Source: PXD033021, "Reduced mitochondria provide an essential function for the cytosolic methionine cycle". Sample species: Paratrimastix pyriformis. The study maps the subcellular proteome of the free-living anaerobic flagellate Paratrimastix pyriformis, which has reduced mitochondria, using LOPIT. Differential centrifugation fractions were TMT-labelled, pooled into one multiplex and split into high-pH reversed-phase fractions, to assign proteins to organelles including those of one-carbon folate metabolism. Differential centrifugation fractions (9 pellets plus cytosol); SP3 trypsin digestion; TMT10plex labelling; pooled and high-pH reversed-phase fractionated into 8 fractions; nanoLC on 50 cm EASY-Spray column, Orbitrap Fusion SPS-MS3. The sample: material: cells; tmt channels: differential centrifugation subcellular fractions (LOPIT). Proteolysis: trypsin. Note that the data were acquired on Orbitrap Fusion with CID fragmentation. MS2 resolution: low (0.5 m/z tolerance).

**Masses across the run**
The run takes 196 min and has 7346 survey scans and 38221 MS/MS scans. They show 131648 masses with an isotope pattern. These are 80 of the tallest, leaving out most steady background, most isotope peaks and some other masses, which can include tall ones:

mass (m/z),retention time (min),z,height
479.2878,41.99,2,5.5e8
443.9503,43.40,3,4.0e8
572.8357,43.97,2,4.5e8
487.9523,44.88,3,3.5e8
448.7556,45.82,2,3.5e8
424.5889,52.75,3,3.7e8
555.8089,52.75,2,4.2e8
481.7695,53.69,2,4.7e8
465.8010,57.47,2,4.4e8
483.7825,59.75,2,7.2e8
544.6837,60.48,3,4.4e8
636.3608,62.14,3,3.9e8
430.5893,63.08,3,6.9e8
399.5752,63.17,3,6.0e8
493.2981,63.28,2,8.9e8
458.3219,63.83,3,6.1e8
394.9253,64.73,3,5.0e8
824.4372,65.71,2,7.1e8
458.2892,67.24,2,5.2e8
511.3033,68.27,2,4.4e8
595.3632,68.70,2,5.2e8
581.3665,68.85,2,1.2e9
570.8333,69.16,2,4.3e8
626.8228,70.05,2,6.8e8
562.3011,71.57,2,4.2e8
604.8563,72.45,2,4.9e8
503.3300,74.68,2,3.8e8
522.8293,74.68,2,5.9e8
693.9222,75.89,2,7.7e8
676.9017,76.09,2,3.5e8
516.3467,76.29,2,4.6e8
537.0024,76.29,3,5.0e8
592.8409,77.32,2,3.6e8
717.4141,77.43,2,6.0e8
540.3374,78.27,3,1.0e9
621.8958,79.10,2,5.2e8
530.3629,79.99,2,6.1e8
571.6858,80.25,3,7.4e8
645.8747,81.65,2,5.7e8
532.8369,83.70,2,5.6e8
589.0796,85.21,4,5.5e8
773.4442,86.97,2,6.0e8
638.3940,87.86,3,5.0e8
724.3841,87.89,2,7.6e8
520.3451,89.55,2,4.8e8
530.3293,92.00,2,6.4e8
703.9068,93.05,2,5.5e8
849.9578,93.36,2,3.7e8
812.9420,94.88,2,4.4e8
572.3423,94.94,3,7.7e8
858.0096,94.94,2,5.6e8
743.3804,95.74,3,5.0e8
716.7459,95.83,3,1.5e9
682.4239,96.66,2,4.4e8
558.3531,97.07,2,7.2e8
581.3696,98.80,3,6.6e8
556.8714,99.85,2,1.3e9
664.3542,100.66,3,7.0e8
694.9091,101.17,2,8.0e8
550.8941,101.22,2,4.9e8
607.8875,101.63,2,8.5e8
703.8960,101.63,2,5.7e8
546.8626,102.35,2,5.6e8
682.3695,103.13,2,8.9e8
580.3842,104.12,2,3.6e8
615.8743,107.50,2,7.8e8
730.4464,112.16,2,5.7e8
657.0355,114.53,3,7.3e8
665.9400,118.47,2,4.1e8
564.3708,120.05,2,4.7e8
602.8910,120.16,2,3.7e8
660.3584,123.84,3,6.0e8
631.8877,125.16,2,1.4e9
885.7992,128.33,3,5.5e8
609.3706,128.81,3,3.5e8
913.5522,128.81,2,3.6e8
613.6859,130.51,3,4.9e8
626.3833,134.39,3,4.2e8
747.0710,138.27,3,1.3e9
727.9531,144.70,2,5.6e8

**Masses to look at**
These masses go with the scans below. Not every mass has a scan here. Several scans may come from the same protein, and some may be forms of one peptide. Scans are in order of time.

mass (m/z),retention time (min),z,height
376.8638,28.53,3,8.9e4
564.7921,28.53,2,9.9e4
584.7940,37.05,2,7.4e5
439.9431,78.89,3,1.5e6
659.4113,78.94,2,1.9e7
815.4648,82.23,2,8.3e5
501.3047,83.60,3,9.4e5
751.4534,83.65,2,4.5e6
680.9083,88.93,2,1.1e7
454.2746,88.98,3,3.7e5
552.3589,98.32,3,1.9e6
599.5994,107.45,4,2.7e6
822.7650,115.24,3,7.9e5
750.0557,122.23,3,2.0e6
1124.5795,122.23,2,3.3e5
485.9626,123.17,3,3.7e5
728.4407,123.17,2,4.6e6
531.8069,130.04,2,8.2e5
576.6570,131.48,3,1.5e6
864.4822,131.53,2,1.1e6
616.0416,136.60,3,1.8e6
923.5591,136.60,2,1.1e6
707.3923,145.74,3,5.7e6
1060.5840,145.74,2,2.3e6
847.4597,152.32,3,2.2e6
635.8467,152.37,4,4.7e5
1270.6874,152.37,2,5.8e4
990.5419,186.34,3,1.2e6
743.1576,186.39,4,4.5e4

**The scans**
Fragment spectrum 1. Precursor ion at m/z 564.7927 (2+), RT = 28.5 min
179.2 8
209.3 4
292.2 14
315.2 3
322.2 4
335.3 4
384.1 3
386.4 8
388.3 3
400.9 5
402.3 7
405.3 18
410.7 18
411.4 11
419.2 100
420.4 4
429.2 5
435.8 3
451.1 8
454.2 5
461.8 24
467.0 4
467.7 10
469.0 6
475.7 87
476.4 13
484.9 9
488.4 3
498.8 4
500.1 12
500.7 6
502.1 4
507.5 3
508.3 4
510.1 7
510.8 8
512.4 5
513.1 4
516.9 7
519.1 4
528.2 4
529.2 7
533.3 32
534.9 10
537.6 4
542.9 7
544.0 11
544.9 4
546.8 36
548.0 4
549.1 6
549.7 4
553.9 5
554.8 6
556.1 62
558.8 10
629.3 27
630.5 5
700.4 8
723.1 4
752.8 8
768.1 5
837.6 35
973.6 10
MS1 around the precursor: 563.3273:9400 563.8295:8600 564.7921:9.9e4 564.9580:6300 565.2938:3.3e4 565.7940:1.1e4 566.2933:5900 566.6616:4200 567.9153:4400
Proposed peptides:
  (tmt)-RNEAHIC(cam) - probable
Source protein: Pre-mRNA-splicing factor RBM22 (PAPYR_4879, A0ABQ8UN12)
Annotated peaks:
179.2 8 y1
209.3 4 ?
292.2 14 y2
315.2 3 ?
322.2 4 ?
335.3 4 ?
384.1 3 ?
386.4 8 b1
388.3 3 ?
400.9 5 ?
402.3 7 ?
405.3 18 ?
410.7 18 ?
411.4 11 ?
419.2 100 b5++
420.4 4 ?
429.2 5 y3
435.8 3 ?
451.1 8 ?
454.2 5 ?
461.8 24 ?
467.0 4 ?
467.7 10 ?
469.0 6 ?
475.7 87 b6++
476.4 13 ?
484.9 9 ?
488.4 3 ?
498.8 4 ?
500.1 12 y4 or b2
500.7 6 ?
502.1 4 ?
507.5 3 ?
508.3 4 ?
510.1 7 ?
510.8 8 ?
512.4 5 ?
513.1 4 ?
516.9 7 ?
519.1 4 ?
528.2 4 ?
529.2 7 ?
533.3 32 ?
534.9 10 ?
537.6 4 ?
542.9 7 ?
544.0 11 ?
544.9 4 ?
546.8 36 ?
548.0 4 ?
549.1 6 ?
549.7 4 ?
553.9 5 ?
554.8 6 ?
556.1 62 prec-H2O++
558.8 10 ?
629.3 27 y5 or b3
630.5 5 ?
700.4 8 b4
723.1 4 ?
752.8 8 ?
768.1 5 ?
837.6 35 b5
973.6 10 ?

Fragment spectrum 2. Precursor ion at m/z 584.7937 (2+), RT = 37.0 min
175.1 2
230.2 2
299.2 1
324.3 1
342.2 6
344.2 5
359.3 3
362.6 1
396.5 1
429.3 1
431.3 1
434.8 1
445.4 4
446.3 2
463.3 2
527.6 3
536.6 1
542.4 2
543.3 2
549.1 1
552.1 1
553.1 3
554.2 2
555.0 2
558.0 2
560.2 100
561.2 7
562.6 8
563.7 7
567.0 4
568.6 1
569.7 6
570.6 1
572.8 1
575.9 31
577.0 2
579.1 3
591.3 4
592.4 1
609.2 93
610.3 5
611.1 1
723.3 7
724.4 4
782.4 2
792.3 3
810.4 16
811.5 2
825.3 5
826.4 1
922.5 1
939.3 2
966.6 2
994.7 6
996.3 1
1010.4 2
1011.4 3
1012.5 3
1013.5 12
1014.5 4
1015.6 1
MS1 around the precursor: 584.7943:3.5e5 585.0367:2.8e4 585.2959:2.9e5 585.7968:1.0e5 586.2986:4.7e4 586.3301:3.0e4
Proposed peptides:
  (tmt)-NTDYSPSR - secure
Source protein: 26S proteasome non-ATPase regulatory subunit 4 (PAPYR_1174, A0ABQ8USA9)
Annotated peaks:
175.1 2 y1
230.2 2 ?
299.2 1 ?
324.3 1 ?
342.2 6 y3-NH3
344.2 5 b1
359.3 3 y3
362.6 1 ?
396.5 1 ?
429.3 1 ?
431.3 1 ?
434.8 1 ?
445.4 4 ?
446.3 2 ?
463.3 2 ?
527.6 3 ?
536.6 1 ?
542.4 2 ?
543.3 2 ?
549.1 1 ?
552.1 1 ?
553.1 3 ?
554.2 2 ?
555.0 2 ?
558.0 2 ?
560.2 100 b3
561.2 7 b3 isotope
562.6 8 ?
563.7 7 ?
567.0 4 ?
568.6 1 ?
569.7 6 ?
570.6 1 ?
572.8 1 ?
575.9 31 prec-H2O++
577.0 2 ?
579.1 3 ?
591.3 4 y5-H2O
592.4 1 y5-H2O isotope
609.2 93 y5
610.3 5 y5 isotope
611.1 1 ?
723.3 7 b4
724.4 4 ?
782.4 2 a5
792.3 3 b5-H2O
810.4 16 b5
811.5 2 b5 isotope
825.3 5 y7
826.4 1 y7 isotope
922.5 1 ?
939.3 2 ?
966.6 2 ?
994.7 6 ?
996.3 1 ?
1010.4 2 ?
1011.4 3 ?
1012.5 3 ?
1013.5 12 ?
1014.5 4 ?
1015.6 1 ?

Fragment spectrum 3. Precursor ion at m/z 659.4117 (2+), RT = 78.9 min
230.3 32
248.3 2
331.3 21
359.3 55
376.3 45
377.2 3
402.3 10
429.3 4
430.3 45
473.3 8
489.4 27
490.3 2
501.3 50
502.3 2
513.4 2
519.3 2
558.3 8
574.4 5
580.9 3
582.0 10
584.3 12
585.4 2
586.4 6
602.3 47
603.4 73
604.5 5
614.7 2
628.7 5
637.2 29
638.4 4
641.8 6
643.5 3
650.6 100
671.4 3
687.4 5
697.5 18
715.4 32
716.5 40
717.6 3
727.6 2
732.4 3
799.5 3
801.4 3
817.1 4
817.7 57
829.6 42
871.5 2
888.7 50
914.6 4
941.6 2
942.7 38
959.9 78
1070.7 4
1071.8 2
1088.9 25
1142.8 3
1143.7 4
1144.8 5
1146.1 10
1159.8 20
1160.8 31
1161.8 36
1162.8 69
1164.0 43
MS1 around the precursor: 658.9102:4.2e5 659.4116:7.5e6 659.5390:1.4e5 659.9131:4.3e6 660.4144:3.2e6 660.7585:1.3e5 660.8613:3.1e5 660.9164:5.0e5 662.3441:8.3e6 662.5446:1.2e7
Proposed peptides:
  (tmt)-EAATINLK(tmt) - secure
Source protein: Serine/threonine-protein phosphatase 2A 65 kDa regulatory subunit A beta (PAPYR_3835, A0ABQ8ULQ0)
Annotated peaks:
230.3 32 ?
248.3 2 ?
331.3 21 a1
359.3 55 b1
376.3 45 y1
377.2 3 y1 isotope
402.3 10 a2
429.3 4 ?
430.3 45 b2
473.3 8 a3
489.4 27 y2
490.3 2 y2 isotope
501.3 50 b3
502.3 2 b3 isotope
513.4 2 ?
519.3 2 ?
558.3 8 ?
574.4 5 a4
580.9 3 ?
582.0 10 ?
584.3 12 b4-H2O
585.4 2 ?
586.4 6 y3-NH3
602.3 47 b4
603.4 73 y3
604.5 5 y3 isotope
614.7 2 ?
628.7 5 ?
637.2 29 ?
638.4 4 ?
641.8 6 ?
643.5 3 ?
650.6 100 prec-H2O++
671.4 3 ?
687.4 5 a5
697.5 18 b5-H2O
715.4 32 b5
716.5 40 y4
717.6 3 y4 isotope
727.6 2 ?
732.4 3 ?
799.5 3 y5-H2O
801.4 3 a6
817.1 4 ?
817.7 57 y5
829.6 42 b6
871.5 2 ?
888.7 50 y6
914.6 4 a7
941.6 2 y7-H2O
942.7 38 b7
959.9 78 y7
1070.7 4 ?
1071.8 2 ?
1088.9 25 ?
1142.8 3 ?
1143.7 4 ?
1144.8 5 ?
1146.1 10 ?
1159.8 20 ?
1160.8 31 ?
1161.8 36 ?
1162.8 69 ?
1164.0 43 ?

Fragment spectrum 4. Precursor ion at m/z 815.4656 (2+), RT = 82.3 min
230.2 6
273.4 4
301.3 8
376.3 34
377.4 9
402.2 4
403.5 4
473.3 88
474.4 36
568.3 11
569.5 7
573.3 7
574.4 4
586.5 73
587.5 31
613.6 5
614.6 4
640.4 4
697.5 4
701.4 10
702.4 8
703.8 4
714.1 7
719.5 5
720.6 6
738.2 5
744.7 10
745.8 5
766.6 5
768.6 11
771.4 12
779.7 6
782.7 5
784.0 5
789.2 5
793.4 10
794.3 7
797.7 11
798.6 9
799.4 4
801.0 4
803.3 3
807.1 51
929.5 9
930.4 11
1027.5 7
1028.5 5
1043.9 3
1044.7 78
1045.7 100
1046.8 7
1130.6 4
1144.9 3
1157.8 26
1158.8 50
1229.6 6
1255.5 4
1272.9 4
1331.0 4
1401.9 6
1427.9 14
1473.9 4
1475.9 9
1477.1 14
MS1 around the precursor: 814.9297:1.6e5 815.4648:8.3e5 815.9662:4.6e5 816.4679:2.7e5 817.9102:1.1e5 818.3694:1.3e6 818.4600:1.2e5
Proposed peptides:
  (tmt)-ATGNQDLDIPK(tmt) - secure
Source protein: Pre-mRNA-splicing factor RBM22 (PAPYR_4879, A0ABQ8UN12)
Annotated peaks:
230.2 6 ?
273.4 4 ?
301.3 8 b1
376.3 34 y1
377.4 9 y1 isotope
402.2 4 b2
403.5 4 ?
473.3 88 y2
474.4 36 y2 isotope
568.3 11 y3-H2O
569.5 7 ?
573.3 7 b4
574.4 4 ?
586.5 73 y3
587.5 31 y3 isotope
613.6 5 ?
614.6 4 ?
640.4 4 ?
697.5 4 ?
701.4 10 b5 or y4
702.4 8 ?
703.8 4 ?
714.1 7 ?
719.5 5 ?
720.6 6 ?
738.2 5 ?
744.7 10 ?
745.8 5 ?
766.6 5 ?
768.6 11 ?
771.4 12 ?
779.7 6 ?
782.7 5 ?
784.0 5 ?
789.2 5 ?
793.4 10 ?
794.3 7 ?
797.7 11 ?
798.6 9 ?
799.4 4 ?
801.0 4 ?
803.3 3 ?
807.1 51 ?
929.5 9 b7 or y6
930.4 11 ?
1027.5 7 b8-NH3
1028.5 5 b8-NH3 isotope
1043.9 3 ?
1044.7 78 b8
1045.7 100 ?
1046.8 7 ?
1130.6 4 ?
1144.9 3 ?
1157.8 26 b9
1158.8 50 ?
1229.6 6 ?
1255.5 4 ?
1272.9 4 ?
1331.0 4 ?
1401.9 6 ?
1427.9 14 ?
1473.9 4 ?
1475.9 9 ?
1477.1 14 ?

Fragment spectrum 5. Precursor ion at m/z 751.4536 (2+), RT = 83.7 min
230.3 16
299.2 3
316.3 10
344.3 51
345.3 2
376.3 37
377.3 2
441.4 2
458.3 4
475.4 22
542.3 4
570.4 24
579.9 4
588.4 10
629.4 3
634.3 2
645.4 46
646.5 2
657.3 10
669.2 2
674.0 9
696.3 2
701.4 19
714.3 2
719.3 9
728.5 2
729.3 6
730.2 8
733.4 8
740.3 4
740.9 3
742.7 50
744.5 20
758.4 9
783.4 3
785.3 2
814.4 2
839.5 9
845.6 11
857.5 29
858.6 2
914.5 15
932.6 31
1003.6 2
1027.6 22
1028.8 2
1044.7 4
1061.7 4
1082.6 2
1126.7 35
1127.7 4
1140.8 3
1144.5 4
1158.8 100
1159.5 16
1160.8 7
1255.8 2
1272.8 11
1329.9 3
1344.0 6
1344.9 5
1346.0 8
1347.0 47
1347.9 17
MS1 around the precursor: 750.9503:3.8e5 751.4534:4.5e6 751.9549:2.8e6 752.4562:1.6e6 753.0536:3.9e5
Proposed peptides:
  (tmt)-NPESTVGLVK(tmt) - secure
Source protein: 26S proteasome non-ATPase regulatory subunit 4 (PAPYR_1174, A0ABQ8USA9)
Annotated peaks:
230.3 16 ?
299.2 3 ?
316.3 10 a1
344.3 51 b1
345.3 2 ?
376.3 37 y1
377.3 2 y1 isotope
441.4 2 b2
458.3 4 ?
475.4 22 y2
542.3 4 a3
570.4 24 b3
579.9 4 y9++
588.4 10 y3
629.4 3 a4
634.3 2 ?
645.4 46 y4
646.5 2 y4 isotope
657.3 10 b4
669.2 2 ?
674.0 9 ?
696.3 2 ?
701.4 19 ?
714.3 2 ?
719.3 9 ?
728.5 2 ?
729.3 6 ?
730.2 8 ?
733.4 8 ?
740.3 4 ?
740.9 3 ?
742.7 50 prec-H2O++
744.5 20 y5
758.4 9 b5
783.4 3 ?
785.3 2 ?
814.4 2 ?
839.5 9 b6-H2O
845.6 11 y6
857.5 29 b6
858.6 2 b6 isotope
914.5 15 b7
932.6 31 y7
1003.6 2 ?
1027.6 22 b8
1028.8 2 b8 isotope
1044.7 4 y8-NH3
1061.7 4 y8
1082.6 2 ?
1126.7 35 b9
1127.7 4 b9 isotope
1140.8 3 y9-H2O
1144.5 4 ?
1158.8 100 y9
1159.5 16 ?
1160.8 7 ?
1255.8 2 ?
1272.8 11 ?
1329.9 3 ?
1344.0 6 ?
1344.9 5 ?
1346.0 8 ?
1347.0 47 ?
1347.9 17 ?

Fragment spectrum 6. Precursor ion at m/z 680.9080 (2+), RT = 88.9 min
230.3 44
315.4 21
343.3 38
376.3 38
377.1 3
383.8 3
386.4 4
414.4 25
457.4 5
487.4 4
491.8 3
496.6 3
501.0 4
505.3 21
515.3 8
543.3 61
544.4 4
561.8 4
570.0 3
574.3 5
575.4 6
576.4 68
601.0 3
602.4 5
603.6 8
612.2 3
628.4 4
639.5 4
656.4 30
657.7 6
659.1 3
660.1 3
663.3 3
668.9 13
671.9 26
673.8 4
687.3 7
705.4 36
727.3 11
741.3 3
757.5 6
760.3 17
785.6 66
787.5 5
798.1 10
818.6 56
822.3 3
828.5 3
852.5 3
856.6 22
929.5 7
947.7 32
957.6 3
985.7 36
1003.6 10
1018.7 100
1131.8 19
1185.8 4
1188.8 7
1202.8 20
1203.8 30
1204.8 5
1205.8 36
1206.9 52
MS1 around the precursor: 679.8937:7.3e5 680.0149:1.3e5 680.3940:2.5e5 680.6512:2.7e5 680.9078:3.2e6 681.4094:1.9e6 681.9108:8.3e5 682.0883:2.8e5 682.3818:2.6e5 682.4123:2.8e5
Proposed peptides:
  (tmt)-IAELEAEK(tmt) - secure
Source protein: rRNA-processing protein EFG1 (PAPYR_4074, A0ABQ8URK5)
Annotated peaks:
230.3 44 ?
315.4 21 a1
343.3 38 b1
376.3 38 y1
377.1 3 y1 isotope
383.8 3 ?
386.4 4 a2
414.4 25 b2
457.4 5 ?
487.4 4 y2-H2O
491.8 3 ?
496.6 3 ?
501.0 4 ?
505.3 21 y2
515.3 8 a3
543.3 61 b3
544.4 4 b3 isotope
561.8 4 ?
570.0 3 ?
574.3 5 ?
575.4 6 ?
576.4 68 y3
601.0 3 ?
602.4 5 ?
603.6 8 ?
612.2 3 ?
628.4 4 ?
639.5 4 ?
656.4 30 b4
657.7 6 ?
659.1 3 ?
660.1 3 ?
663.3 3 ?
668.9 13 ?
671.9 26 prec-H2O++
673.8 4 ?
687.3 7 y4-H2O
705.4 36 y4
727.3 11 ?
741.3 3 ?
757.5 6 ?
760.3 17 ?
785.6 66 b5
787.5 5 ?
798.1 10 ?
818.6 56 y5
822.3 3 ?
828.5 3 ?
852.5 3 ?
856.6 22 b6
929.5 7 y6-H2O
947.7 32 y6
957.6 3 a7
985.7 36 b7
1003.6 10 ?
1018.7 100 y7
1131.8 19 ?
1185.8 4 ?
1188.8 7 ?
1202.8 20 ?
1203.8 30 ?
1204.8 5 ?
1205.8 36 ?
1206.9 52 ?

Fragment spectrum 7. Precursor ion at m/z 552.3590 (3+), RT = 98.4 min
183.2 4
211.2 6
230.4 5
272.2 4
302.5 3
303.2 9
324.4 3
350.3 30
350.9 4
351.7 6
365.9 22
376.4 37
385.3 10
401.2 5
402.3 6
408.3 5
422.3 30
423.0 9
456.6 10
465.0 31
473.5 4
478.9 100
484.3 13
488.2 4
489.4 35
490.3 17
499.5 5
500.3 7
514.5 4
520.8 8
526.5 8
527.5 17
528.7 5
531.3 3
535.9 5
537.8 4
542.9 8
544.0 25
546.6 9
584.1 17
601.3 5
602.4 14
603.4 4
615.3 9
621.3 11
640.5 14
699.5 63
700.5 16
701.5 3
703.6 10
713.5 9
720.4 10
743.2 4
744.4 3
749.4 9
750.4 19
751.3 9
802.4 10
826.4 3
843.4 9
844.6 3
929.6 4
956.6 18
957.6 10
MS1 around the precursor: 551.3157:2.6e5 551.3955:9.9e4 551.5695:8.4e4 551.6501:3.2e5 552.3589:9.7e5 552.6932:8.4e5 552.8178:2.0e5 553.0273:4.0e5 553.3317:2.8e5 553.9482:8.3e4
Proposed peptides:
  (tmt)-TRNELIPLLK(tmt) - secure
Source protein: Serine/threonine-protein phosphatase 2A 65 kDa regulatory subunit A beta (PAPYR_3835, A0ABQ8ULQ0)
Annotated peaks:
183.2 4 ?
211.2 6 ?
230.4 5 ?
272.2 4 ?
302.5 3 ?
303.2 9 a1
324.4 3 ?
350.3 30 y4++
350.9 4 ?
351.7 6 ?
365.9 22 b4++
376.4 37 y1
385.3 10 ?
401.2 5 ?
402.3 6 ?
408.3 5 ?
422.3 30 b5++
423.0 9 ?
456.6 10 ?
465.0 31 ?
473.5 4 ?
478.9 100 b6++
484.3 13 ?
488.2 4 ?
489.4 35 y2
490.3 17 ?
499.5 5 ?
500.3 7 ?
514.5 4 ?
520.8 8 ?
526.5 8 ?
527.5 17 b7++
528.7 5 ?
531.3 3 ?
535.9 5 ?
537.8 4 ?
542.9 8 ?
544.0 25 ?
546.6 9 prec-H2O+++
584.1 17 b8++
601.3 5 b3
602.4 14 y3
603.4 4 y3 isotope
615.3 9 ?
621.3 11 ?
640.5 14 b9++
699.5 63 y4
700.5 16 y4 isotope
701.5 3 ?
703.6 10 ?
713.5 9 ?
720.4 10 ?
743.2 4 ?
744.4 3 ?
749.4 9 ?
750.4 19 ?
751.3 9 ?
802.4 10 ?
826.4 3 b5-NH3
843.4 9 b5
844.6 3 b5 isotope
929.6 4 ?
956.6 18 b6
957.6 10 b6 isotope

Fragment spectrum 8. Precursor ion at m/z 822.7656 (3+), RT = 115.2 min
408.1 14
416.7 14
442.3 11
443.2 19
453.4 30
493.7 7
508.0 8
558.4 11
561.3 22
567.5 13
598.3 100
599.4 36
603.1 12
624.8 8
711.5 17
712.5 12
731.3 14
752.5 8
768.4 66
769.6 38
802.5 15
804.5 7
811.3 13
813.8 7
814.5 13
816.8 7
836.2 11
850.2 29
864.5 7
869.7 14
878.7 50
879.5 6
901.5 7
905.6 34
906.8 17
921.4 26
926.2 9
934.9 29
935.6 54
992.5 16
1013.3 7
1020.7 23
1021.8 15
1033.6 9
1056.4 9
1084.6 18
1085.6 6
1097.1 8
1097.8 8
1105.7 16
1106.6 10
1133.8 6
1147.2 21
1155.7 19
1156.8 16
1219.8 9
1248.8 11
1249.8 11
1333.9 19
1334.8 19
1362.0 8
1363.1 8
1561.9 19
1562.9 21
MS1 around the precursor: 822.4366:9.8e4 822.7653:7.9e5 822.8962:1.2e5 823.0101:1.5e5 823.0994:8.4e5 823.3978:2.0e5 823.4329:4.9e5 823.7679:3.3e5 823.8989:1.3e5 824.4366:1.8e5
Proposed peptides:
  (tmt)-NVC(cam)QTC(cam)ILDLDHGLPVQVR - secure
Source protein: Pre-mRNA-splicing factor RBM22 (PAPYR_4879, A0ABQ8UN12)
Annotated peaks:
408.1 14 ?
416.7 14 ?
442.3 11 ?
443.2 19 b2
453.4 30 y8++
493.7 7 ?
508.0 8 ?
558.4 11 y10-H2O++
561.3 22 ?
567.5 13 y10++
598.3 100 y5
599.4 36 y5 isotope
603.1 12 ?
624.8 8 y11++
711.5 17 y6
712.5 12 ?
731.3 14 ?
752.5 8 ?
768.4 66 y7
769.6 38 y7 isotope
802.5 15 ?
804.5 7 a5
811.3 13 ?
813.8 7 ?
814.5 13 b5-H2O
816.8 7 ?
836.2 11 ?
850.2 29 b12++
864.5 7 ?
869.7 14 b13-H2O++
878.7 50 b13++
879.5 6 ?
901.5 7 ?
905.6 34 y8
906.8 17 ?
921.4 26 ?
926.2 9 b14-H2O++
934.9 29 b14++
935.6 54 ?
992.5 16 b6
1013.3 7 ?
1020.7 23 y9
1021.8 15 y9 isotope
1033.6 9 ?
1056.4 9 ?
1084.6 18 ?
1085.6 6 ?
1097.1 8 b17++
1097.8 8 ?
1105.7 16 b7
1106.6 10 b7 isotope
1133.8 6 y10
1147.2 21 ?
1155.7 19 ?
1156.8 16 ?
1219.8 9 ?
1248.8 11 y11
1249.8 11 ?
1333.9 19 b9
1334.8 19 b9 isotope
1362.0 8 y12
1363.1 8 y12 isotope
1561.9 19 b11
1562.9 21 b11 isotope

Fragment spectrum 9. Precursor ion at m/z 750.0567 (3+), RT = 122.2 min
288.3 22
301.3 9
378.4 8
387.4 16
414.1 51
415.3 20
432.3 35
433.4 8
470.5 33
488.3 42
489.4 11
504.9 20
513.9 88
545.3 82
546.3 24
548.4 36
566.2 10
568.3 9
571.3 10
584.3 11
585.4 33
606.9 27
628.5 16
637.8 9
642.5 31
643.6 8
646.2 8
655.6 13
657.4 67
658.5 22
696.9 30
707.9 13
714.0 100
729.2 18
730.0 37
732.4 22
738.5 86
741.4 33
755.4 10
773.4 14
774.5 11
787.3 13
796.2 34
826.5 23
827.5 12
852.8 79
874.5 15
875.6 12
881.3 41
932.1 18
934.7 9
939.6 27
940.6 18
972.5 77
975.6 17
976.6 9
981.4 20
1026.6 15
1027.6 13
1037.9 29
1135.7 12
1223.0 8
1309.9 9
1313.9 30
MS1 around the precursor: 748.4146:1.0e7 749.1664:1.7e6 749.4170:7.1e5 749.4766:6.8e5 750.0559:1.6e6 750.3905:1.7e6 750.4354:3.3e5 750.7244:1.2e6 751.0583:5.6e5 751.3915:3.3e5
Proposed peptides:
  (tmt)-MAPPEALSSC(cam)TTDIGTVLR - secure
Source protein: 26S proteasome non-ATPase regulatory subunit 4 (PAPYR_1174, A0ABQ8USA9)
Annotated peaks:
288.3 22 y2
301.3 9 ?
378.4 8 ?
387.4 16 y3 or y7++
414.1 51 ?
415.3 20 ?
432.3 35 b2
433.4 8 b2 isotope
470.5 33 ?
488.3 42 y4
489.4 11 y4 isotope
504.9 20 ?
513.9 88 b8++
545.3 82 y5
546.3 24 y5 isotope
548.4 36 b9-H2O++
566.2 10 ?
568.3 9 y10++
571.3 10 ?
584.3 11 ?
585.4 33 ?
606.9 27 ?
628.5 16 b10-H2O++
637.8 9 b10++
642.5 31 ?
643.6 8 ?
646.2 8 ?
655.6 13 y12++
657.4 67 ?
658.5 22 y6
696.9 30 ?
707.9 13 ?
714.0 100 ?
729.2 18 ?
730.0 37 ?
732.4 22 ?
738.5 86 b12++
741.4 33 ?
755.4 10 b5
773.4 14 y7
774.5 11 ?
787.3 13 ?
796.2 34 b13++
826.5 23 b6
827.5 12 b6 isotope
852.8 79 b14++
874.5 15 y8
875.6 12 ?
881.3 41 b15++
932.1 18 ?
934.7 9 ?
939.6 27 b7
940.6 18 b7 isotope
972.5 77 ?
975.6 17 y9
976.6 9 y9 isotope
981.4 20 ?
1026.6 15 b8
1027.6 13 ?
1037.9 29 ?
1135.7 12 y10
1223.0 8 ?
1309.9 9 ?
1313.9 30 ?

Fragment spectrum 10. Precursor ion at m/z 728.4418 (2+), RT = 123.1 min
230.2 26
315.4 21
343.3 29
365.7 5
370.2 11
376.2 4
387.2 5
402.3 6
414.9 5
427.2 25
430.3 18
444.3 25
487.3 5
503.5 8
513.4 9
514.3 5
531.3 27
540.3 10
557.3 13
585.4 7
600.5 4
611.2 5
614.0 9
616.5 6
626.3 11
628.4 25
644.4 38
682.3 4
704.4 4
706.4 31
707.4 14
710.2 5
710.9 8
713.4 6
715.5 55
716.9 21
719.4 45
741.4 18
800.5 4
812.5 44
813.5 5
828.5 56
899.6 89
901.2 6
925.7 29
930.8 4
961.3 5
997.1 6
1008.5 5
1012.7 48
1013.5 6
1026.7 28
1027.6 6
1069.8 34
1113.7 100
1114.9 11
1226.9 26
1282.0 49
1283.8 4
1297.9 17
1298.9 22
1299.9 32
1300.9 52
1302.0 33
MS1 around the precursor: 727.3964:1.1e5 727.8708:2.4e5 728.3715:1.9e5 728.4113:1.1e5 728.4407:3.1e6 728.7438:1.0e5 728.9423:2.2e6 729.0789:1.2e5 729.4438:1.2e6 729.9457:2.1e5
Proposed peptides:
  (tmt)-LSTIALALGPDR - secure
Source protein: Serine/threonine-protein phosphatase 2A 65 kDa regulatory subunit A beta (PAPYR_3835, A0ABQ8ULQ0)
Annotated peaks:
230.2 26 ?
315.4 21 a1
343.3 29 b1
365.7 5 ?
370.2 11 y3-NH3
376.2 4 ?
387.2 5 y3
402.3 6 a2
414.9 5 ?
427.2 25 y4-NH3
430.3 18 b2
444.3 25 y4
487.3 5 ?
503.5 8 a3
513.4 9 b3-H2O
514.3 5 ?
531.3 27 b3
540.3 10 y5-NH3
557.3 13 y5
585.4 7 ?
600.5 4 ?
611.2 5 ?
614.0 9 ?
616.5 6 a4
626.3 11 b4-H2O
628.4 25 y6
644.4 38 b4
682.3 4 ?
704.4 4 ?
706.4 31 ?
707.4 14 ?
710.2 5 ?
710.9 8 ?
713.4 6 ?
715.5 55 b5
716.9 21 ?
719.4 45 prec-H2O++
741.4 18 y7
800.5 4 ?
812.5 44 y8
813.5 5 y8 isotope
828.5 56 b6
899.6 89 b7
901.2 6 ?
925.7 29 y9
930.8 4 ?
961.3 5 ?
997.1 6 ?
1008.5 5 y10-H2O
1012.7 48 b8
1013.5 6 ?
1026.7 28 y10
1027.6 6 y10 isotope
1069.8 34 b9
1113.7 100 y11
1114.9 11 y11 isotope
1226.9 26 ?
1282.0 49 ?
1283.8 4 ?
1297.9 17 ?
1298.9 22 ?
1299.9 32 ?
1300.9 52 ?
1302.0 33 ?

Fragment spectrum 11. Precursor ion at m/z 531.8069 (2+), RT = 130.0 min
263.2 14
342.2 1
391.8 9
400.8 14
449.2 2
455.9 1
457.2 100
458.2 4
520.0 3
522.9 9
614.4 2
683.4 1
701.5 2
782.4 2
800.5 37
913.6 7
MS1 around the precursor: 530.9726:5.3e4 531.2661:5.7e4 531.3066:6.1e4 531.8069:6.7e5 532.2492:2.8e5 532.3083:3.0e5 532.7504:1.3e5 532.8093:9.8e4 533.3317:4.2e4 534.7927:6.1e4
Proposed peptides:
  (tmt)-EALASVIM - secure
Source protein: Serine/threonine-protein phosphatase 2A 65 kDa regulatory subunit A beta (PAPYR_3835, A0ABQ8ULQ0)
Annotated peaks:
263.2 14 y2
342.2 1 ?
391.8 9 ?
400.8 14 ?
449.2 2 ?
455.9 1 ?
457.2 100 ?
458.2 4 ?
520.0 3 ?
522.9 9 prec-H2O++
614.4 2 b4
683.4 1 b5-H2O
701.5 2 b5
782.4 2 ?
800.5 37 b6
913.6 7 b7

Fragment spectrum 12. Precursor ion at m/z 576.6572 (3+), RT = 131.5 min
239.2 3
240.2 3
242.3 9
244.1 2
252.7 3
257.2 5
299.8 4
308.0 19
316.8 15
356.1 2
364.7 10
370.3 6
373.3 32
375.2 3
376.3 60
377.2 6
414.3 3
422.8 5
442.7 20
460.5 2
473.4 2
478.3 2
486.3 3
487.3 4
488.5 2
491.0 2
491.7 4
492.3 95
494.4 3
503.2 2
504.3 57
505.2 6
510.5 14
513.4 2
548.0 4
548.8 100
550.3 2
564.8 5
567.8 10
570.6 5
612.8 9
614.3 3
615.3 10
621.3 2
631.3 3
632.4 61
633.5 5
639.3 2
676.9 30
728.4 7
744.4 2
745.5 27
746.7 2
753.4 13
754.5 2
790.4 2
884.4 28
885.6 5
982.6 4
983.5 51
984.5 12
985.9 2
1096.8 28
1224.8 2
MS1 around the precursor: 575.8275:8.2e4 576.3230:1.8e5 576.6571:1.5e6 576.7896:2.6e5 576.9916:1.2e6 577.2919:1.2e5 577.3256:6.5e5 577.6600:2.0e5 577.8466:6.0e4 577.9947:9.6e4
Proposed peptides:
  (tmt)-DFFNMVIQQK(tmt) - secure
Source protein: Pre-mRNA-splicing factor RBM22 (PAPYR_4879, A0ABQ8UN12)
Annotated peaks:
239.2 3 ?
240.2 3 ?
242.3 9 ?
244.1 2 ?
252.7 3 y2++
257.2 5 ?
299.8 4 ?
308.0 19 ?
316.8 15 y3++
356.1 2 ?
364.7 10 ?
370.3 6 ?
373.3 32 y4++
375.2 3 ?
376.3 60 y1
377.2 6 y1 isotope
414.3 3 ?
422.8 5 y5++
442.7 20 b5++
460.5 2 ?
473.4 2 ?
478.3 2 ?
486.3 3 y2-H2O
487.3 4 y2-NH3
488.5 2 ?
491.0 2 ?
491.7 4 ?
492.3 95 b2 or b6++
494.4 3 ?
503.2 2 ?
504.3 57 y2
505.2 6 y2 isotope
510.5 14 ?
513.4 2 ?
548.0 4 ?
548.8 100 b7++
550.3 2 ?
564.8 5 ?
567.8 10 ?
570.6 5 ?
612.8 9 b8++
614.3 3 y3-H2O
615.3 10 y3-NH3
621.3 2 b3-H2O
631.3 3 ?
632.4 61 y3
633.5 5 y3 isotope
639.3 2 b3
676.9 30 b9++
728.4 7 ?
744.4 2 ?
745.5 27 y4
746.7 2 ?
753.4 13 b4
754.5 2 b4 isotope
790.4 2 ?
884.4 28 b5
885.6 5 b5 isotope
982.6 4 ?
983.5 51 b6
984.5 12 b6 isotope
985.9 2 ?
1096.8 28 ?
1224.8 2 ?

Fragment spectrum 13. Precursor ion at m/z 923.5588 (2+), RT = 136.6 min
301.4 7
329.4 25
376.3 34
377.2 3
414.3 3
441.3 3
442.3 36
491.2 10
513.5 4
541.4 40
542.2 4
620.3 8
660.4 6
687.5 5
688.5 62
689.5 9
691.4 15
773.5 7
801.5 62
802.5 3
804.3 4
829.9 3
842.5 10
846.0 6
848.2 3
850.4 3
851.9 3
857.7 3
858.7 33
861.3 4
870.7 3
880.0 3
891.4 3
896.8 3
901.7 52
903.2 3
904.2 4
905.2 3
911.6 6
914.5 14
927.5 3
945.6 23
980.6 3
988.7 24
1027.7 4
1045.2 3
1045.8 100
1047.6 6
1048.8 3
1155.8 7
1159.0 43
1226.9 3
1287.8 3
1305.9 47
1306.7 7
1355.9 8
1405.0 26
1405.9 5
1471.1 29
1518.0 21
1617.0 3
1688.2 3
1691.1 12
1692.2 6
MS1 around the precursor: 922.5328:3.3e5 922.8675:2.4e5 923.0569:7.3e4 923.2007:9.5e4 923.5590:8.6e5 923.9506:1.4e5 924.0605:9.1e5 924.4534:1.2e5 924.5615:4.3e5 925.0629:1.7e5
Proposed peptides:
  (tmt)-VIVFIGSPIAEDK(tmt) - secure
Source protein: 26S proteasome non-ATPase regulatory subunit 4 (PAPYR_1174, A0ABQ8USA9)
Annotated peaks:
301.4 7 a1
329.4 25 b1
376.3 34 y1
377.2 3 y1 isotope
414.3 3 a2
441.3 3 ?
442.3 36 b2
491.2 10 y2
513.5 4 a3
541.4 40 b3
542.2 4 b3 isotope
620.3 8 y3
660.4 6 a4
687.5 5 ?
688.5 62 b4
689.5 9 b4 isotope
691.4 15 y4
773.5 7 a5
801.5 62 b5
802.5 3 b5 isotope
804.3 4 ?
829.9 3 ?
842.5 10 ?
846.0 6 ?
848.2 3 ?
850.4 3 ?
851.9 3 ?
857.7 3 ?
858.7 33 b6
861.3 4 ?
870.7 3 ?
880.0 3 ?
891.4 3 ?
896.8 3 ?
901.7 52 y6
903.2 3 ?
904.2 4 ?
905.2 3 ?
911.6 6 ?
914.5 14 prec-H2O++
927.5 3 ?
945.6 23 b7
980.6 3 ?
988.7 24 y7
1027.7 4 y8-H2O
1045.2 3 ?
1045.8 100 y8
1047.6 6 ?
1048.8 3 ?
1155.8 7 b9
1159.0 43 y9
1226.9 3 b10
1287.8 3 y10-H2O
1305.9 47 y10
1306.7 7 y10 isotope
1355.9 8 b11
1405.0 26 y11
1405.9 5 y11 isotope
1471.1 29 b12
1518.0 21 y12
1617.0 3 ?
1688.2 3 ?
1691.1 12 ?
1692.2 6 ?

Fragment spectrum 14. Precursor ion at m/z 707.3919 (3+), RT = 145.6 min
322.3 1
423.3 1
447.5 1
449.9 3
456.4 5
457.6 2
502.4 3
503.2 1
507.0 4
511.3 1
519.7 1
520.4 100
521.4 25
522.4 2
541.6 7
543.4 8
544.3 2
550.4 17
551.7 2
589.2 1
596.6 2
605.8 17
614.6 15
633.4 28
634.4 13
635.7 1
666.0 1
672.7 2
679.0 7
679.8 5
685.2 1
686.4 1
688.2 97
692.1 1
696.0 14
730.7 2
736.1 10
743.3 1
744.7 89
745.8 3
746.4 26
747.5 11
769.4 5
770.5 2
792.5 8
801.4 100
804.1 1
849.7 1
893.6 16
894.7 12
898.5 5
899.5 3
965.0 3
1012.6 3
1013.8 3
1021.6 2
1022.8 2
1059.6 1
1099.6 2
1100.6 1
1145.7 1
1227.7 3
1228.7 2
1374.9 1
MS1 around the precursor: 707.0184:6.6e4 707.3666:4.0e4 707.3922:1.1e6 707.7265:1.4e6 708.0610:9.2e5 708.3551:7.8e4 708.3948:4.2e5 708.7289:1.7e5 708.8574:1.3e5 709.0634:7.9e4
Proposed peptides:
  (tmt)-LLSPEENSQFIIPTFR - secure
Source protein: Serine/threonine-protein phosphatase 2A 65 kDa regulatory subunit A beta (PAPYR_3835, A0ABQ8ULQ0)
Annotated peaks:
322.3 1 ?
423.3 1 ?
447.5 1 ?
449.9 3 ?
456.4 5 b2
457.6 2 b2 isotope
502.4 3 ?
503.2 1 ?
507.0 4 ?
511.3 1 ?
519.7 1 ?
520.4 100 y4
521.4 25 y4 isotope
522.4 2 ?
541.6 7 ?
543.4 8 b3
544.3 2 b3 isotope
550.4 17 b8++
551.7 2 ?
589.2 1 ?
596.6 2 ?
605.8 17 b9-H2O++ or b9-NH3++
614.6 15 b9++
633.4 28 y5
634.4 13 y5 isotope
635.7 1 ?
666.0 1 ?
672.7 2 ?
679.0 7 b10-H2O++
679.8 5 ?
685.2 1 ?
686.4 1 ?
688.2 97 b10++
692.1 1 ?
696.0 14 ?
730.7 2 ?
736.1 10 ?
743.3 1 ?
744.7 89 b11++
745.8 3 ?
746.4 26 y6
747.5 11 y6 isotope
769.4 5 b5
770.5 2 b5 isotope
792.5 8 ?
801.4 100 b12++
804.1 1 ?
849.7 1 ?
893.6 16 y7
894.7 12 y7 isotope
898.5 5 b6
899.5 3 b6 isotope
965.0 3 ?
1012.6 3 b7
1013.8 3 ?
1021.6 2 y8
1022.8 2 ?
1059.6 1 ?
1099.6 2 b8
1100.6 1 b8 isotope
1145.7 1 ?
1227.7 3 b9
1228.7 2 b9 isotope
1374.9 1 ?

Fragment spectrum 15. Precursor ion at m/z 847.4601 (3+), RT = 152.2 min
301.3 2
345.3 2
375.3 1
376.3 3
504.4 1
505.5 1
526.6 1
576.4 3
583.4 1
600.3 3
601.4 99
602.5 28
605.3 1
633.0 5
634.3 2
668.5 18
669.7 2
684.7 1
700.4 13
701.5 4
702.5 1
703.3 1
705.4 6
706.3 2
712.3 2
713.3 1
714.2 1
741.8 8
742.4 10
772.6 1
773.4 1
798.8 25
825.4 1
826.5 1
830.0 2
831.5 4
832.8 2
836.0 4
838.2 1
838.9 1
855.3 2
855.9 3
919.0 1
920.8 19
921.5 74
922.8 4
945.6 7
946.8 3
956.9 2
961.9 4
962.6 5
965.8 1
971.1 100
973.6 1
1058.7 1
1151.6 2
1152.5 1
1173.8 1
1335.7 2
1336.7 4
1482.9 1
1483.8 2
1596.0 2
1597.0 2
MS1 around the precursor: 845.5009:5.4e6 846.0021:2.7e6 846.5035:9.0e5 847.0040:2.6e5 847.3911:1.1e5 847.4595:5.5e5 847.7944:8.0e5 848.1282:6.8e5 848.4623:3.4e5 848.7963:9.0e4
Proposed peptides:
  (tmt)-EQFAPYGELAFINMVPQK(tmt) - secure
Source protein: Pre-mRNA-splicing factor RBM22 (PAPYR_4879, A0ABQ8UN12)
Annotated peaks:
301.3 2 y3++
345.3 2 ?
375.3 1 ?
376.3 3 y1
504.4 1 ?
505.5 1 ?
526.6 1 ?
576.4 3 b8++
583.4 1 ?
600.3 3 ?
601.4 99 y3
602.5 28 y3 isotope
605.3 1 ?
633.0 5 b9++
634.3 2 b3
668.5 18 b10++
669.7 2 ?
684.7 1 ?
700.4 13 y4
701.5 4 y4 isotope
702.5 1 ?
703.3 1 ?
705.4 6 b4
706.3 2 b4 isotope
712.3 2 ?
713.3 1 ?
714.2 1 ?
741.8 8 b11++
742.4 10 ?
772.6 1 ?
773.4 1 ?
798.8 25 b12++
825.4 1 ?
826.5 1 ?
830.0 2 ?
831.5 4 y5
832.8 2 ?
836.0 4 ?
838.2 1 ?
838.9 1 ?
855.3 2 ?
855.9 3 b13++
919.0 1 ?
920.8 19 b14++
921.5 74 ?
922.8 4 ?
945.6 7 y6
946.8 3 y6 isotope
956.9 2 ?
961.9 4 ?
962.6 5 ?
965.8 1 ?
971.1 100 ?
973.6 1 ?
1058.7 1 ?
1151.6 2 b8
1152.5 1 b8 isotope
1173.8 1 ?
1335.7 2 b10
1336.7 4 ?
1482.9 1 ?
1483.8 2 ?
1596.0 2 ?
1597.0 2 ?

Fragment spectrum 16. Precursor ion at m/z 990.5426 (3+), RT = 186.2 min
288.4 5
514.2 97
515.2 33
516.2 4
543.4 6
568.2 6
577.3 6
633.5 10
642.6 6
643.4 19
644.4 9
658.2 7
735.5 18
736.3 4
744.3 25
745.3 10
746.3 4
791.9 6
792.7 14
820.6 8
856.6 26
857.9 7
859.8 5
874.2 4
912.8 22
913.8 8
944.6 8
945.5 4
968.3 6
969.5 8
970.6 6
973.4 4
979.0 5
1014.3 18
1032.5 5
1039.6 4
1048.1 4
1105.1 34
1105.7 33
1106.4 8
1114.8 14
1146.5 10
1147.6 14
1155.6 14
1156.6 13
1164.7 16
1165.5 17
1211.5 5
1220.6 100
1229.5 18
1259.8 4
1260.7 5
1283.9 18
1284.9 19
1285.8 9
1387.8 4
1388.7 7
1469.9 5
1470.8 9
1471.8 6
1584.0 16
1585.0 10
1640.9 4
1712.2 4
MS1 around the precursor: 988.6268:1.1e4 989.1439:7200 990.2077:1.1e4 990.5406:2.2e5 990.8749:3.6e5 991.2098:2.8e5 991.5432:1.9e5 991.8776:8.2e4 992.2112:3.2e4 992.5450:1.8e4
Proposed peptides:
  (tmt)-LSIDPNVTTLWIGALDSSITEPELR - secure
Source protein: Pre-mRNA-splicing factor RBM22 (PAPYR_4879, A0ABQ8UN12)
Annotated peaks:
288.4 5 ?
514.2 97 y4
515.2 33 y4 isotope
516.2 4 ?
543.4 6 b3
568.2 6 ?
577.3 6 ?
633.5 10 ?
642.6 6 ?
643.4 19 y5
644.4 9 y5 isotope
658.2 7 b4
735.5 18 b11++
736.3 4 ?
744.3 25 y6
745.3 10 y6 isotope
746.3 4 ?
791.9 6 b12++
792.7 14 ?
820.6 8 b13++
856.6 26 ?
857.9 7 ?
859.8 5 ?
874.2 4 ?
912.8 22 b15++
913.8 8 ?
944.6 8 ?
945.5 4 ?
968.3 6 ?
969.5 8 ?
970.6 6 ?
973.4 4 ?
979.0 5 ?
1014.3 18 ?
1032.5 5 ?
1039.6 4 ?
1048.1 4 b18-H2O++
1105.1 34 b19-H2O++
1105.7 33 ?
1106.4 8 ?
1114.8 14 ?
1146.5 10 y10
1147.6 14 y21-H2O++
1155.6 14 ?
1156.6 13 ?
1164.7 16 ?
1165.5 17 ?
1211.5 5 ?
1220.6 100 ?
1229.5 18 ?
1259.8 4 ?
1260.7 5 ?
1283.9 18 ?
1284.9 19 ?
1285.8 9 ?
1387.8 4 y13
1388.7 7 ?
1469.9 5 b11
1470.8 9 ?
1471.8 6 ?
1584.0 16 ?
1585.0 10 ?
1640.9 4 ?
1712.2 4 ?

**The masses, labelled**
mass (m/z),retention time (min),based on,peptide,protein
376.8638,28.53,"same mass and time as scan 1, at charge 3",(tmt)-RNEAHIC(cam),Pre-mRNA-splicing factor RBM22 (A0ABQ8UN12)
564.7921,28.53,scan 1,(tmt)-RNEAHIC(cam),Pre-mRNA-splicing factor RBM22 (A0ABQ8UN12)
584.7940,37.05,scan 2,(tmt)-NTDYSPSR,26S proteasome non-ATPase regulatory subunit 4 (A0ABQ8USA9)
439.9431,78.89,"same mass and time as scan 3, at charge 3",(tmt)-EAATINLK(tmt),Serine/threonine-protein phosphatase 2A 65 kDa regulatory subunit A beta (A0ABQ8ULQ0)
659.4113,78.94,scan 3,(tmt)-EAATINLK(tmt),Serine/threonine-protein phosphatase 2A 65 kDa regulatory subunit A beta (A0ABQ8ULQ0)
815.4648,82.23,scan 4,(tmt)-ATGNQDLDIPK(tmt),Pre-mRNA-splicing factor RBM22 (A0ABQ8UN12)
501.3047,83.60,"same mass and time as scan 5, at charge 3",(tmt)-NPESTVGLVK(tmt),26S proteasome non-ATPase regulatory subunit 4 (A0ABQ8USA9)
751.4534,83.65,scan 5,(tmt)-NPESTVGLVK(tmt),26S proteasome non-ATPase regulatory subunit 4 (A0ABQ8USA9)
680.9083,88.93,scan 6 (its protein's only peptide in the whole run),(tmt)-IAELEAEK(tmt),rRNA-processing protein EFG1 (A0ABQ8URK5) (rests on one peptide)
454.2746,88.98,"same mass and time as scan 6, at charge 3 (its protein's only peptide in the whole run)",(tmt)-IAELEAEK(tmt),rRNA-processing protein EFG1 (A0ABQ8URK5) (rests on one peptide)
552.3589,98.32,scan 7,(tmt)-TRNELIPLLK(tmt),Serine/threonine-protein phosphatase 2A 65 kDa regulatory subunit A beta (A0ABQ8ULQ0)
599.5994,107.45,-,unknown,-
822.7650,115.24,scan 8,(tmt)-NVC(cam)QTC(cam)ILDLDHGLPVQVR,Pre-mRNA-splicing factor RBM22 (A0ABQ8UN12)
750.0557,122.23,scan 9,(tmt)-MAPPEALSSC(cam)TTDIGTVLR,26S proteasome non-ATPase regulatory subunit 4 (A0ABQ8USA9)
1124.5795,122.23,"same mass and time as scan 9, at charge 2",(tmt)-MAPPEALSSC(cam)TTDIGTVLR,26S proteasome non-ATPase regulatory subunit 4 (A0ABQ8USA9)
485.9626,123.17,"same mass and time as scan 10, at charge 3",(tmt)-LSTIALALGPDR,Serine/threonine-protein phosphatase 2A 65 kDa regulatory subunit A beta (A0ABQ8ULQ0)
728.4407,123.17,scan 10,(tmt)-LSTIALALGPDR,Serine/threonine-protein phosphatase 2A 65 kDa regulatory subunit A beta (A0ABQ8ULQ0)
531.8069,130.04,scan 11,(tmt)-EALASVIM,Serine/threonine-protein phosphatase 2A 65 kDa regulatory subunit A beta (A0ABQ8ULQ0)
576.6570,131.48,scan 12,(tmt)-DFFNMVIQQK(tmt),Pre-mRNA-splicing factor RBM22 (A0ABQ8UN12)
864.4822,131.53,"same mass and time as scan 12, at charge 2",(tmt)-DFFNMVIQQK(tmt),Pre-mRNA-splicing factor RBM22 (A0ABQ8UN12)
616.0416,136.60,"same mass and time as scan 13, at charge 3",(tmt)-VIVFIGSPIAEDK(tmt),26S proteasome non-ATPase regulatory subunit 4 (A0ABQ8USA9)
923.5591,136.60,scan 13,(tmt)-VIVFIGSPIAEDK(tmt),26S proteasome non-ATPase regulatory subunit 4 (A0ABQ8USA9)
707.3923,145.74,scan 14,(tmt)-LLSPEENSQFIIPTFR,Serine/threonine-protein phosphatase 2A 65 kDa regulatory subunit A beta (A0ABQ8ULQ0)
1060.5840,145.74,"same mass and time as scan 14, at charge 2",(tmt)-LLSPEENSQFIIPTFR,Serine/threonine-protein phosphatase 2A 65 kDa regulatory subunit A beta (A0ABQ8ULQ0)
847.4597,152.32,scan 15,(tmt)-EQFAPYGELAFINMVPQK(tmt),Pre-mRNA-splicing factor RBM22 (A0ABQ8UN12)
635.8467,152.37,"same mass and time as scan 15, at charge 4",(tmt)-EQFAPYGELAFINMVPQK(tmt),Pre-mRNA-splicing factor RBM22 (A0ABQ8UN12)
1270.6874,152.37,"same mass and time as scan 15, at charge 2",(tmt)-EQFAPYGELAFINMVPQK(tmt),Pre-mRNA-splicing factor RBM22 (A0ABQ8UN12)
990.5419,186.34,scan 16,(tmt)-LSIDPNVTTLWIGALDSSITEPELR,Pre-mRNA-splicing factor RBM22 (A0ABQ8UN12)
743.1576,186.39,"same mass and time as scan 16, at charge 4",(tmt)-LSIDPNVTTLWIGALDSSITEPELR,Pre-mRNA-splicing factor RBM22 (A0ABQ8UN12)

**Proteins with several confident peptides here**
- Scans 1, 4, 8, 12, 15 and 16: 6 peptides of Pre-mRNA-splicing factor RBM22 (PAPYR_4879, A0ABQ8UN12). These scans cover residues 69-87, 94-104, 110-119, 154-160 and 218-260 of its 474 residues.
- Scans 2, 5, 9 and 13: 4 peptides of 26S proteasome non-ATPase regulatory subunit 4 (PAPYR_1174, A0ABQ8USA9). These scans cover residues 192-199, 218-246 and 282-294 of its 553 residues.
- Scans 3, 7, 10, 11 and 14: 5 peptides of Serine/threonine-protein phosphatase 2A 65 kDa regulatory subunit A beta (PAPYR_3835, A0ABQ8ULQ0). These scans cover residues 42-63, 244-259, 349-356 and 466-473 of its 594 residues.